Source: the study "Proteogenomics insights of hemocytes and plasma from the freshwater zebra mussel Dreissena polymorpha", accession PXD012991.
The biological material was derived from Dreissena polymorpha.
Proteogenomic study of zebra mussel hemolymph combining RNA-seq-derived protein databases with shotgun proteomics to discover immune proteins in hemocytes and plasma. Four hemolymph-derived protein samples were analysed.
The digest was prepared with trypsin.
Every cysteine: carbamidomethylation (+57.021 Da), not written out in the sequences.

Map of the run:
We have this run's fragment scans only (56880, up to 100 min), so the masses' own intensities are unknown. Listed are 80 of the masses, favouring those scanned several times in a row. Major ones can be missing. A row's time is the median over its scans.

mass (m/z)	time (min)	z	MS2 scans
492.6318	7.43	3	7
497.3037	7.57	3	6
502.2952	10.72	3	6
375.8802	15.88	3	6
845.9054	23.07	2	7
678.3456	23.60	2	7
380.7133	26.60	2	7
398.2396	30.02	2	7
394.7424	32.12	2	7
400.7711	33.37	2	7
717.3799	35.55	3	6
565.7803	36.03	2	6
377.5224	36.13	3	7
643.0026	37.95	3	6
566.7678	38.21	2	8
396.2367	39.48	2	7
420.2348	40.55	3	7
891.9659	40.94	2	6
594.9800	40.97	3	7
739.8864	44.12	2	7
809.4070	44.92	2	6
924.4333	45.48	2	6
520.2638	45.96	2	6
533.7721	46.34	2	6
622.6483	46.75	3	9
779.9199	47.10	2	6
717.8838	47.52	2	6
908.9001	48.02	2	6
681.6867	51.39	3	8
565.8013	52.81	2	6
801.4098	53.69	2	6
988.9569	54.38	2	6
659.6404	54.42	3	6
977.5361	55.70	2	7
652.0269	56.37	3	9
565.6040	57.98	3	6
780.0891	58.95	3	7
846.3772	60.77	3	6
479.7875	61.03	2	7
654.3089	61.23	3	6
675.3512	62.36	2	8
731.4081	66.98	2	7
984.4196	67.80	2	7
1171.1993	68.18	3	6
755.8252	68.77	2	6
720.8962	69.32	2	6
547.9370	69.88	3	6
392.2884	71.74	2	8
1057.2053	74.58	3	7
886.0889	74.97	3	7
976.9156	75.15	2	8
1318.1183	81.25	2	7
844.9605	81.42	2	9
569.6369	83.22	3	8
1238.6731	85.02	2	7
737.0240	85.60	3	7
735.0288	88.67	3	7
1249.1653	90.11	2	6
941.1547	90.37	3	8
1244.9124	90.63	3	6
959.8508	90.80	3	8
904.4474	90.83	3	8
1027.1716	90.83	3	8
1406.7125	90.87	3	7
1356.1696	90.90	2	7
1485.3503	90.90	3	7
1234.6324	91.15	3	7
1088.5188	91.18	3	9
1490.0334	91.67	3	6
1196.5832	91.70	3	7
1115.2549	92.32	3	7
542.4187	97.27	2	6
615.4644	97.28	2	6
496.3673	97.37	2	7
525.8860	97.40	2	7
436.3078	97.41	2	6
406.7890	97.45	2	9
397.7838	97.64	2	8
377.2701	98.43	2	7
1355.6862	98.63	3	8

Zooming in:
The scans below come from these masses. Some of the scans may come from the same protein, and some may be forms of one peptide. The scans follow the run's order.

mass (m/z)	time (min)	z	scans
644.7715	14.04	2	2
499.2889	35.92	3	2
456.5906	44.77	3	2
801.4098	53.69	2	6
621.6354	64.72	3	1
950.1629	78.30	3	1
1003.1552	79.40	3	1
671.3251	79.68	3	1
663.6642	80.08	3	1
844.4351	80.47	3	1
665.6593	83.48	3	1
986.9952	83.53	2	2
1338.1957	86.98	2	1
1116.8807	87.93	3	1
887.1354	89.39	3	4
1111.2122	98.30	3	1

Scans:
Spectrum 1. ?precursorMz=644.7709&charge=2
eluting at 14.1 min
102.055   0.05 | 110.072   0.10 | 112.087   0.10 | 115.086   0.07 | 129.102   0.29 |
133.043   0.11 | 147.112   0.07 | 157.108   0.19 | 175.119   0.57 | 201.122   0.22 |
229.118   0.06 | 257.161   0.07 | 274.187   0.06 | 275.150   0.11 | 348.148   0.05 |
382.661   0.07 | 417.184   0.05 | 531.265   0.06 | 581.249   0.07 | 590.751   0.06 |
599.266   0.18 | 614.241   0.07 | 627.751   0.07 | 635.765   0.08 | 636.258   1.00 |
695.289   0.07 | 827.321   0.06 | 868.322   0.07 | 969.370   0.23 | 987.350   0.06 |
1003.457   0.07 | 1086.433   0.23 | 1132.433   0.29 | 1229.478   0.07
Fragment ions: 112.087: imm(R-NH3); 133.043: imm(C(cam)); 157.108: y1-H2O; 175.119: y1; 257.161: y2-NH3; 274.187: y2; 348.148: b5^2; 581.249: b4; 635.765: p-H2O^2; 636.258: p-NH3^2; 695.289: b5; 868.322: y6; 969.370: y7; 1132.433: y8
Interpretation: RYTCNCCVR, probability 0.99

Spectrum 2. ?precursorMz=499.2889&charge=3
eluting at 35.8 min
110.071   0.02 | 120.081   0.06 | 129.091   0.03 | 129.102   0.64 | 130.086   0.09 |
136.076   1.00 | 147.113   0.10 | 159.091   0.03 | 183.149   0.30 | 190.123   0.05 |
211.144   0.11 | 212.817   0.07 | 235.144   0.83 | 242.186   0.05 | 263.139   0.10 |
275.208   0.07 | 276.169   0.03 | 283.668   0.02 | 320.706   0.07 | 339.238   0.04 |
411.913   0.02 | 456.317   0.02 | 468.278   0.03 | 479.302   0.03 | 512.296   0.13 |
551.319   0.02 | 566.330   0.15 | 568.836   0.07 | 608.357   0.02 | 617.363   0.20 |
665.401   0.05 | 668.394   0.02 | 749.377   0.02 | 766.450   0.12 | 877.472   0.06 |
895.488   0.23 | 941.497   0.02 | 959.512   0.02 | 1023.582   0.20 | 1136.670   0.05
Fragment ions: 120.081: imm(F); 129.102: y1-H2O; 130.086: y1-NH3; 136.076: imm(Y); 147.113: y1; 183.149: PL-CO internal; 211.144: PL internal; 235.144: a2; 242.186: LK internal; 263.139: b2; 275.208: y2; 276.169: FK internal; 283.668: y5^2; 339.238: PLK internal; 411.913: y11^3; 468.278: PLKE internal; 479.302: y4; 512.296: y9^2; 566.330: y5; 568.836: y10^2; 608.357: y11-H2O^2; 617.363: y11^2; 665.401: y6; 668.394: PLKETV internal; 766.450: y7; 877.472: y8-H2O; 895.488: y8; 1023.582: y9; 1136.670: y10
Interpretation: YVPLKETVSGFKK, probability 0.99

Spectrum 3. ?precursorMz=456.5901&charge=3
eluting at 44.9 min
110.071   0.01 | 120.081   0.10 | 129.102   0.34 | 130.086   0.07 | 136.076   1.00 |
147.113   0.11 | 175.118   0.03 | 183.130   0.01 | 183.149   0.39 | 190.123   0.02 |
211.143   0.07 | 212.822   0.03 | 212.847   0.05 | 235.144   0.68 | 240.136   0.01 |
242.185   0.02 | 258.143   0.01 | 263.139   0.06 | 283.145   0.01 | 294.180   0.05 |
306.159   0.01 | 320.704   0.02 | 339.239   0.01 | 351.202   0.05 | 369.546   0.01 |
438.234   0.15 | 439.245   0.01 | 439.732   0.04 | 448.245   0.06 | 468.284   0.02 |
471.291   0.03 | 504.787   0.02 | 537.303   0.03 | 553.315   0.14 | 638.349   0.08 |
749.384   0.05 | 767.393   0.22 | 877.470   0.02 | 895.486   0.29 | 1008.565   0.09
Against scan 2, the neutral mass is about 128.10 Da lighter. Shared peaks include that scan's b2 and y1. Moved by the same mass: scan 2's y4 to 351.202 (y3 here), y5 to 438.234 (y4 here), y6 to 537.303 (y5 here), y7 to 638.349 (y6 here), y8 to 767.393 (y7 here).
Fragment ions: 120.081: imm(F); 129.102: y1-H2O; 130.086: y1-NH3; 136.076: imm(Y); 147.113: y1; 183.149: PL-CO internal; 211.143: PL internal; 235.144: a2; 240.136: KE-H2O internal; 242.185: LK internal; 258.143: KE internal; 263.139: b2; 294.180: y2; 339.239: PLK internal; 351.202: y3; 438.234: y4; 439.245: y8-H2O^2; 439.732: y8-NH3^2; 448.245: y8^2; 468.284: PLKE internal; 504.787: y9^2; 537.303: y5; 553.315: y10^2; 638.349: y6; 749.384: y7-H2O; 767.393: y7; 877.470: y8-H2O; 895.486: y8; 1008.565: y9
Interpretation: YVPLKETVSGFK, probability 0.99

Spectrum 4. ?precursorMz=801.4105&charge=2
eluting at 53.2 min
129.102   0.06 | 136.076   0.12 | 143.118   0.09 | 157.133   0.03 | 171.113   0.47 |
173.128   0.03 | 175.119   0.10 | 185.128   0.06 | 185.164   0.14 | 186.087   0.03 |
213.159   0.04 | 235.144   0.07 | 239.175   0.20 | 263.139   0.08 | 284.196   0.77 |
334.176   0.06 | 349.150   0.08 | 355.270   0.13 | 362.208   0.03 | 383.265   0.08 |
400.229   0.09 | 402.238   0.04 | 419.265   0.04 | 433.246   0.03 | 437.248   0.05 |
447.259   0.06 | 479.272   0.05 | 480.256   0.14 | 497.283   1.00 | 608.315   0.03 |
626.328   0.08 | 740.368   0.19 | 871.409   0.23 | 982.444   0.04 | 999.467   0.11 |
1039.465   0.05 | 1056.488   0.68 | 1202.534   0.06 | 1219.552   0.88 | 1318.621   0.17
Fragment ions: 136.076: imm(Y); 143.118: a2; 157.133: AL-CO internal; 171.113: b2; 175.119: y1; 185.128: AL internal; 185.164: LV-CO internal; 186.087: GQ internal; 213.159: LV internal; 235.144: VY-CO internal; 263.139: VY internal; 284.196: b3; 349.150: YGQ internal; 355.270: a4; 383.265: b4; 400.229: y4; 433.246: LVYG internal; 447.259: ALVY internal; 480.256: y5-NH3; 497.283: y5; 608.315: y6-H2O; 626.328: y6; 740.368: y7; 871.409: y8; 982.444: y9-NH3; 999.467: y9; 1039.465: y10-NH3; 1056.488: y10; 1202.534: y11-NH3; 1219.552: y11; 1318.621: y12
Interpretation: VALVYGQMNEPPGAR, probability 0.99

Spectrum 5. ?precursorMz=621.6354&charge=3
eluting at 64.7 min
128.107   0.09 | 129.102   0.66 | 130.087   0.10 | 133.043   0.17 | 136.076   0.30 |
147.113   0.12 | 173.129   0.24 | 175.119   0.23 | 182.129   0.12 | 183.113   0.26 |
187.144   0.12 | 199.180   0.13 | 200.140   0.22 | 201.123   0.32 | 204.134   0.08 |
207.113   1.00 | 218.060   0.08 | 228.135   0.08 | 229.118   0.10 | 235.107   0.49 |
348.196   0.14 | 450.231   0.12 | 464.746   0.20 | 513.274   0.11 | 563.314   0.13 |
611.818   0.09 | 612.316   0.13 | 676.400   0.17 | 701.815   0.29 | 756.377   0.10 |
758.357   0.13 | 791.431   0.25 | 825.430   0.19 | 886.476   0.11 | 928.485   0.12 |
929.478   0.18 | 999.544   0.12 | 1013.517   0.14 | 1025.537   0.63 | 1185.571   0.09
Fragment ions: 133.043: imm(C(cam)); 173.129: LS-CO internal; 175.119: y1; 183.113: LS-H2O internal; 201.123: LS internal; 207.113: a2; 218.060: GC internal; 229.118: DI internal; 235.107: b2; 348.196: b3; 450.231: y4; 464.746: y8^2; 513.274: y9^2; 563.314: y5; 676.400: y6; 701.815: y12^2; 758.357: y13^2; 791.431: y7; 928.485: y8; 1025.537: y9; 1185.571: y10
Interpretation: SFLLGCCPHDILSSTR, probability 0.99

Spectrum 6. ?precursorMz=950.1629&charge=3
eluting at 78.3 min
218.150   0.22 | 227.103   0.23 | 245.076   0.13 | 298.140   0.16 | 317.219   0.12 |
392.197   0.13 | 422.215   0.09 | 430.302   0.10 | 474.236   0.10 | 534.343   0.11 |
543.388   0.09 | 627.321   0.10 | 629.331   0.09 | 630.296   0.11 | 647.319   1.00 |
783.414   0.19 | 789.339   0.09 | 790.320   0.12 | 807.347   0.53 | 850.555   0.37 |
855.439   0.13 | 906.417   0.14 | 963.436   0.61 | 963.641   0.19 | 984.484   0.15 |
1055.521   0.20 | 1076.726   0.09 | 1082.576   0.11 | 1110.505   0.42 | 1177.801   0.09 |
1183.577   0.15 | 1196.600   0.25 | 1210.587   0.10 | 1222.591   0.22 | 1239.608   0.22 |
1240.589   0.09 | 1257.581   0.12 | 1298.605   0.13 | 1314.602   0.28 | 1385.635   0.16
Fragment ions: 218.150: y2; 317.219: y3; 430.302: y4; 543.388: y5; 627.321: b5; 850.555: y8; 855.439: b7; 963.641: y9; 984.484: b8; 1055.521: b9; 1076.726: y10; 1183.577: b10; 1298.605: b11
Interpretation: KPIQCLDEAQDEDETLLGHLLLVAK, probability 0.99

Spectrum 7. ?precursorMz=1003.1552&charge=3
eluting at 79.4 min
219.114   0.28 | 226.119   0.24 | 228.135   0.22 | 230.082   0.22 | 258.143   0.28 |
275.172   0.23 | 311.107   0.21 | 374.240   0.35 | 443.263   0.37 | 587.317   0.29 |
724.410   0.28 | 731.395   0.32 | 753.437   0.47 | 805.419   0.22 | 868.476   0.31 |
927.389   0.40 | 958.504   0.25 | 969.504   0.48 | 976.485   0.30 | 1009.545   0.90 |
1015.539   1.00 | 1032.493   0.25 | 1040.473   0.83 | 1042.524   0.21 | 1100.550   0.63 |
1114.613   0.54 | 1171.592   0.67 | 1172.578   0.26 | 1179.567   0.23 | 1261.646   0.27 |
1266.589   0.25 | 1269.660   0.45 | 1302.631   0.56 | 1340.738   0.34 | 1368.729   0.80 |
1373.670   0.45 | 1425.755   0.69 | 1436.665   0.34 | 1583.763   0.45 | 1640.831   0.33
Fragment ions: 258.143: y2-NH3; 275.172: y2; 374.240: y3; 731.395: y6; 927.389: b8; 1015.539: y9; 1040.473: b9; 1100.550: y19-H2O^2; 1114.613: y10; 1261.646: y11; 1436.665: b13
Interpretation: ILDGEM(ox)DHIPEVAFYM(ox)VGNIEEVVQK, probability 0.90

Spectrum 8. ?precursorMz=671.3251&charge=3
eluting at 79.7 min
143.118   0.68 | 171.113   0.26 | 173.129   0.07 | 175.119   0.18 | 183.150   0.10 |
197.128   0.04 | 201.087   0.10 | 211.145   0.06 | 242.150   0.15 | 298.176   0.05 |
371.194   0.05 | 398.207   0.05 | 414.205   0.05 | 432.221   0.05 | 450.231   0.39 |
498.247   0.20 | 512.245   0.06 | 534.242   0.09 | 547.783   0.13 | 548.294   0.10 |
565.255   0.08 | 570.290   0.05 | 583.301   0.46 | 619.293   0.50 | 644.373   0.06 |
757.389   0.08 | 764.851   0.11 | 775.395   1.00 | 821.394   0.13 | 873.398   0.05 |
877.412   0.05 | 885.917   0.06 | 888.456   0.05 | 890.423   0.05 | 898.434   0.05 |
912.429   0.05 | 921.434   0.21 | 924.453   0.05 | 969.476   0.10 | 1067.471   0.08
Fragment ions: 143.118: a2; 171.113: b2; 175.119: y1; 183.150: PL-CO internal; 201.087: AE internal; 211.145: PL internal; 242.150: b3; 371.194: b4; 432.221: y4-H2O; 450.231: y4; 565.255: y5; 757.389: y7-H2O; 764.851: y14^2; 775.395: y7; 821.394: y15^2; 885.917: y16^2; 912.429: y17-H2O^2; 921.434: y17^2
Interpretation: GIAELGIYPAVDPLDSTSR plus a calcium ion in place of two protons (+37.947 Da), site not determined, probability 0.40

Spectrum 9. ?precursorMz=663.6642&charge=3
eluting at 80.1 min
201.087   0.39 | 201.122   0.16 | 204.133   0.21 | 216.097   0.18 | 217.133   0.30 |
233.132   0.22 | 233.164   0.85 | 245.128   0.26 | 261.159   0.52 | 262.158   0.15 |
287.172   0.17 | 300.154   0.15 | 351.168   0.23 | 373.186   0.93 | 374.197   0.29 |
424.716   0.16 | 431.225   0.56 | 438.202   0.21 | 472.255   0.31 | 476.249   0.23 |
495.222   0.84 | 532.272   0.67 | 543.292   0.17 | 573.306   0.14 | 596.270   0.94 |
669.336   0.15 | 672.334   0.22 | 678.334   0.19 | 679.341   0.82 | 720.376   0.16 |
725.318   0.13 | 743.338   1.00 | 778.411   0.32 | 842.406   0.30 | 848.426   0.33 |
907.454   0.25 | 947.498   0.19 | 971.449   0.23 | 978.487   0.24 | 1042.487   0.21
Fragment ions: 201.087: AE internal; 201.122: LS internal; 204.133: y2; 216.097: SQ internal; 217.133: PF-CO internal; 233.164: a2; 245.128: PF internal; 261.159: b2; 287.172: y3-CH4SO; 300.154: VAE internal; 351.168: y3; 373.186: QPF internal; 431.225: y5-CH4SO; 438.202: y4; 472.255: PFQV internal; 476.249: b4; 495.222: y5; 532.272: y6-CH4SO; 543.292: PFQVA internal; 573.306: b5; 596.270: y6; 672.334: PFQVAE internal; 679.341: y7-CH4SO; 720.376: b6; 743.338: y7; 778.411: y8-CH4SO; 842.406: y8; 848.426: b7; 907.454: y9-CH4SO; 947.498: b8; 971.449: y9; 978.487: y10-CH4SO; 1042.487: y10
Interpretation: FLSQPFQVAEVFTGSM(ox)GK, probability 0.99

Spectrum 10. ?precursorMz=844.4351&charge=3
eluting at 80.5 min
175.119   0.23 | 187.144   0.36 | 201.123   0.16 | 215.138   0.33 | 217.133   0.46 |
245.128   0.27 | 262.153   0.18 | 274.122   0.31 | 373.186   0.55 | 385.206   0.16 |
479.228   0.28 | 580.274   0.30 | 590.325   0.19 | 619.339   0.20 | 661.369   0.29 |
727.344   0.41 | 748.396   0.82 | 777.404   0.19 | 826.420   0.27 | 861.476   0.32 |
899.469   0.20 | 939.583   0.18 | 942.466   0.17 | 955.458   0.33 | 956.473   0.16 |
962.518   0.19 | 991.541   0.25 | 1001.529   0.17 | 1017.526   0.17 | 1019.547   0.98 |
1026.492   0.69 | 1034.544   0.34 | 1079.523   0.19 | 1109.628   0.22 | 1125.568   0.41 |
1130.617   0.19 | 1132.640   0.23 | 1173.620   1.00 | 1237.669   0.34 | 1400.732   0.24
Fragment ions: 373.186: QPF internal; 479.228: y5; 580.274: y6; 727.344: y7; 826.420: y8; 955.458: y9; 1017.526: b8-NH3; 1026.492: y10; 1034.544: b8; 1125.568: y11
Interpretation: K(carb)MQKFLSQPFQVAEVFTGSMGK, probability 0.35

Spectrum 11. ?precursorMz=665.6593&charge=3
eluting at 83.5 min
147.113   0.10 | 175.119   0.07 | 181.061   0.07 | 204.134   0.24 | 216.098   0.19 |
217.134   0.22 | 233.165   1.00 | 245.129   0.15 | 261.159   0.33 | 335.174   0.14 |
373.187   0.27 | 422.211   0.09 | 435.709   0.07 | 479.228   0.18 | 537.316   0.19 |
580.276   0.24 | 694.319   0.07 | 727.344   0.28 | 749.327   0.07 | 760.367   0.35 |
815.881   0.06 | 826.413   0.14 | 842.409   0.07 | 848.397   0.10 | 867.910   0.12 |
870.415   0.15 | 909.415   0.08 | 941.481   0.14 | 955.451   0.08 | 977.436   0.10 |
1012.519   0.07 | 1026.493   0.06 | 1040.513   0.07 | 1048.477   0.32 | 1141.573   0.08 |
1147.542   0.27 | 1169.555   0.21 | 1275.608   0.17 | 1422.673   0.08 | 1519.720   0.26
Against scan 9, this peptide measures about 5.99 Da heavier. Shared peaks include that scan's b2 and y2. Shifted by that mass: that scan's y9 to 977.436, y10 to 1048.477.
Fragment ions: 147.113: y1; 204.134: y2; 216.098: SQ internal; 217.134: PF-CO internal; 233.165: a2; 245.129: PF internal; 261.159: b2; 335.174: y3; 373.187: QPF internal; 422.211: y4; 479.228: y5; 580.276: y6; 694.319: PFQVAE(na) internal; 727.344: y7; 760.367: y14^2; 815.881: y15-NH3^2; 826.413: y8; 867.910: y16^2; 977.436: y9; 1048.477: y10; 1147.542: y11; 1169.555: b10; 1275.608: y12; 1422.673: y13; 1519.720: y14
Interpretation: FLSQPFQVAEVFTGSMGK, carrying a sodium ion in place of a proton (+21.982 Da) at an undetermined site, probability 0.90

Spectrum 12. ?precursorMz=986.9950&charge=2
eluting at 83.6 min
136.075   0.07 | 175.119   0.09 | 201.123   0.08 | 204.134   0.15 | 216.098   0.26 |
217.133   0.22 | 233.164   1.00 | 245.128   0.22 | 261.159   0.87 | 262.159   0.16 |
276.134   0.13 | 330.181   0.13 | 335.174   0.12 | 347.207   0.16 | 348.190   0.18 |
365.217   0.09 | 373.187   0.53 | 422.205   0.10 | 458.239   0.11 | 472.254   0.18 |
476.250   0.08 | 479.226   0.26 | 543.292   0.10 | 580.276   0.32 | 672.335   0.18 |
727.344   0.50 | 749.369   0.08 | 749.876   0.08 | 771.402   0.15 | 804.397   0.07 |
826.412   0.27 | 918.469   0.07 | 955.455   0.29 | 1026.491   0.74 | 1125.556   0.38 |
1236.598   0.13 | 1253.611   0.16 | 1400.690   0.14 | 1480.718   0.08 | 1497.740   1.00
Compared with scan 9, the neutral mass is about 16.00 Da lighter. Shared peaks include scan 9's b2, b4 and y2. Shifted by that mass: scan 9's y3 to 335.174, y4 to 422.205, y5 to 479.226, y6 to 580.276, y7 to 727.344.
Fragment ions: 201.123: LS internal; 204.134: y2; 216.098: SQ internal; 217.133: PF-CO internal; 233.164: a2; 245.128: PF internal; 261.159: b2; 276.134: FQ internal; 330.181: b3-H2O; 335.174: y3; 348.190: b3; 373.187: QPF internal; 422.205: y4; 458.239: b4-H2O; 472.254: PFQV internal; 476.250: b4; 479.226: y5; 543.292: PFQVA internal; 580.276: y6; 672.335: PFQVAE internal; 727.344: y7; 749.369: y14^2; 749.876: y14^2 13C; 804.397: y15-H2O^2; 826.412: y8; 955.455: y9; 1026.491: y10; 1125.556: y11; 1236.598: y12-NH3; 1253.611: y12; 1400.690: y13; 1480.718: y14-NH3; 1497.740: y14
Interpretation: FLSQPFQVAEVFTGSMGK, probability 0.99

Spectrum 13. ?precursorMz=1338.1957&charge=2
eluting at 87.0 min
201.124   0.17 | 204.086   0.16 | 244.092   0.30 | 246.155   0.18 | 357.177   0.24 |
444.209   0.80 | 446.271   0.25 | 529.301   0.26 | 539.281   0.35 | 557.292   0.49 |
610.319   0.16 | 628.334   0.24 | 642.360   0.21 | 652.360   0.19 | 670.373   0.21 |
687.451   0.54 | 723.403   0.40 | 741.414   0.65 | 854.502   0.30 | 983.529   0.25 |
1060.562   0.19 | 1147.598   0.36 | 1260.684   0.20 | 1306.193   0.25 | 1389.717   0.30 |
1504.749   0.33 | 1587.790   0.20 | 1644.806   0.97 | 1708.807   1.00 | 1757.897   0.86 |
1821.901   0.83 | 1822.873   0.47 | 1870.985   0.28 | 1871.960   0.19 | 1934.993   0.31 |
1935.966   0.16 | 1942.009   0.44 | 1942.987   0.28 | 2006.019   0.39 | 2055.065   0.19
Fragment ions: 201.124: b2; 244.092: QD internal; 246.155: y2; 357.177: LQD internal; 444.209: b4; 446.271: y4; 529.301: a5; 539.281: b5-H2O; 557.292: b5; 652.360: b6-H2O; 670.373: b6; 687.451: y6; 723.403: b7-H2O; 741.414: b7; 854.502: b8; 1060.562: y9; 1147.598: y10; 1260.684: y11; 1306.193: p-CH4SO^2; 1389.717: y12; 1504.749: y13; 1587.790: y14-CH4SO; 1644.806: y15-CH4SO; 1708.807: y15; 1757.897: y16-CH4SO; 1821.901: y16; 1870.985: y17-CH4SO; 1934.993: y17; 1942.009: y18-CH4SO; 2006.019: y18
Interpretation: SLQDIIAILGM(ox)DELSEEDKLTVAR, probability 0.99

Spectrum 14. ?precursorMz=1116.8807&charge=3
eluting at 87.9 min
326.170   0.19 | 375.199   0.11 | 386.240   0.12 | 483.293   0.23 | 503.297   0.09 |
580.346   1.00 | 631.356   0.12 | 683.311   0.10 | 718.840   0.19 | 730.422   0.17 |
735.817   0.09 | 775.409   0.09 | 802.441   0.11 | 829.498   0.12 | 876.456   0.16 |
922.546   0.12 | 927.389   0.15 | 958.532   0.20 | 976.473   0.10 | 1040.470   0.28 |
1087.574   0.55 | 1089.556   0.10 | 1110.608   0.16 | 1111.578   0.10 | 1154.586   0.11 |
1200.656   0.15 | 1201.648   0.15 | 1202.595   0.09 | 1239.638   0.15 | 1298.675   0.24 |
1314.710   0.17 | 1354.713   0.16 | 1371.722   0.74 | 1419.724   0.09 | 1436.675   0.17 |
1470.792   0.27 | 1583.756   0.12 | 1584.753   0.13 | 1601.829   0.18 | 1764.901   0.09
Fragment ions: 326.170: PEV internal; 375.199: y3; 503.297: y4; 631.356: y5; 718.840: b13^2; 730.422: y6; 829.498: y7; 927.389: b8; 958.532: y8; 976.473: b9-CH4SO; 1040.470: b9; 1087.574: y9; 1154.586: y20^2; 1200.656: y10; 1314.710: y11; 1354.713: y12-NH3; 1371.722: y12; 1436.675: b13; 1470.792: y13; 1583.756: b14; 1584.753: b14 13C; 1601.829: y14; 1764.901: y15
Interpretation: ILDGEM(ox)DHIPEVAFYMVGNIEEVVQKAER as its M+1 isotope, probability 0.98

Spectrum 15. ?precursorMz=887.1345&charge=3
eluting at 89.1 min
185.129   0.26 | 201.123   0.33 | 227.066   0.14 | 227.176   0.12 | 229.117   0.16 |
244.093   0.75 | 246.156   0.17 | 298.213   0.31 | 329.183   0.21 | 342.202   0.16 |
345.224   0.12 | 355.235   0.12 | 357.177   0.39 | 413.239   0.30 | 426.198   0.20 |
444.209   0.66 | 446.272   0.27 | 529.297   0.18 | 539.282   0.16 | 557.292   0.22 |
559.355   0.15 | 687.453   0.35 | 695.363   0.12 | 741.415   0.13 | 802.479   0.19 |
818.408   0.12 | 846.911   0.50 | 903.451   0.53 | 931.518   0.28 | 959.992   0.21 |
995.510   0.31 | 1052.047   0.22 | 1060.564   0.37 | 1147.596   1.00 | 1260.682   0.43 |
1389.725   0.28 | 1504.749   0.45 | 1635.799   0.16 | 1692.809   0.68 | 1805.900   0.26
Relative to scan 13, the neutral mass is about 16.00 Da lighter. Recurring here: scan 13's y2, y4, y6, y9, y10, y11, y12 and y13. Shifted by that mass: scan 13's y15 to 1692.809, y16 to 1805.900.
Fragment ions: 185.129: IA internal; 201.123: b2; 227.176: II internal; 229.117: DI internal; 244.093: QD internal; 246.156: y2; 298.213: IIA internal; 329.183: b3; 342.202: DII internal; 345.224: y3; 355.235: AILG internal; 357.177: LQD internal; 413.239: DIIA internal; 426.198: b4-H2O; 444.209: b4; 446.272: y4; 529.297: a5; 539.282: b5-H2O; 557.292: b5; 559.355: y5; 687.453: y6; 695.363: y12^2; 741.415: b7; 802.479: y7; 818.408: y14^2; 846.911: y15^2; 903.451: y16^2; 931.518: y8; 959.992: y17^2; 995.510: y18^2; 1052.047: y19^2; 1060.564: y9; 1147.596: y10; 1260.682: y11; 1389.725: y12; 1504.749: y13; 1635.799: y14; 1692.809: y15; 1805.900: y16
Interpretation: SLQDIIAILGMDELSEEDKLTVAR, probability 0.99

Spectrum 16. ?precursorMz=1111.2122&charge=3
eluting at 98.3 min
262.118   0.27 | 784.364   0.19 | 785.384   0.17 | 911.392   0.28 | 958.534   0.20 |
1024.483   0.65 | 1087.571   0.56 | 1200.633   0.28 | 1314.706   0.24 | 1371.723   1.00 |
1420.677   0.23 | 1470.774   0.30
Fragment ions: 784.364: b14^2; 911.392: b8; 958.534: y8; 1024.483: b9; 1087.571: y9; 1314.706: y11; 1371.723: y12; 1420.677: b13; 1470.774: y13
Interpretation: ILDGEMDHIPEVAFYMVGNIEEVVQKAER, probability 0.90

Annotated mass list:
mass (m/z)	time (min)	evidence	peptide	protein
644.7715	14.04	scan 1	RYTCNCCVR	DUF4773 domain-containing protein (A0A9D4RLE8)
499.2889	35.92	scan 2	YVPLKETVSGFKK	ATP synthase subunit beta (A0A9D4HJY7)
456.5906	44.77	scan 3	YVPLKETVSGFK	ATP synthase subunit beta (A0A9D4HJY7)
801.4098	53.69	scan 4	VALVYGQMNEPPGAR	ATP synthase subunit beta (A0A9D4HJY7)
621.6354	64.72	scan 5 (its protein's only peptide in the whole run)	SFLLGCCPHDILSSTR	RNA-binding protein Luc7-like 2 (A0A9D4LNL3) (rests on one peptide)
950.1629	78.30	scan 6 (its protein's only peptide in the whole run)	KPIQCLDEAQDEDETLLGHLLLVAK	HIT domain-containing protein (A0A9D4M5F1) (rests on one peptide)
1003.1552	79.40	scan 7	ILDGEM(ox)DHIPEVAFYM(ox)VGNIEEVVQK	ATP synthase subunit beta (A0A9D4HJY7)
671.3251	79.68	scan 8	GIAELGIYPAVDPLDSTSR, carrying a calcium ion in place of two protons (+37.947 Da) at an undetermined site (only a guess)	ATP synthase subunit beta (A0A9D4HJY7), if the peptide is right
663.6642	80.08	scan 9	FLSQPFQVAEVFTGSM(ox)GK	ATP synthase subunit beta (A0A9D4HJY7)
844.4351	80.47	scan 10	K(carb)MQKFLSQPFQVAEVFTGSMGK (only a guess)	ATP synthase subunit beta (A0A9D4HJY7), if the peptide is right
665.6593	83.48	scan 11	FLSQPFQVAEVFTGSMGK plus a sodium ion in place of a proton (+21.982 Da), site not determined	ATP synthase subunit beta (A0A9D4HJY7)
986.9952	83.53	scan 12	FLSQPFQVAEVFTGSMGK	ATP synthase subunit beta (A0A9D4HJY7)
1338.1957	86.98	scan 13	SLQDIIAILGM(ox)DELSEEDKLTVAR	ATP synthase subunit beta (A0A9D4HJY7)
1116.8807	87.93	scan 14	ILDGEM(ox)DHIPEVAFYMVGNIEEVVQKAER as its M+1 isotope	ATP synthase subunit beta (A0A9D4HJY7)
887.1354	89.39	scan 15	SLQDIIAILGMDELSEEDKLTVAR	ATP synthase subunit beta (A0A9D4HJY7)
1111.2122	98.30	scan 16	ILDGEMDHIPEVAFYMVGNIEEVVQKAER	ATP synthase subunit beta (A0A9D4HJY7)

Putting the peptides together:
- Scans 2, 3, 4, 7, 9, 11, 12, 13, 14, 15 and 16: 7 peptides of ATP synthase subunit beta (DPMN_063231, A0A9D4HJY7). These scans cover residues 260-274, 428-451 and 458-517 of its 523 residues. Scans 8 and 10 may belong here too.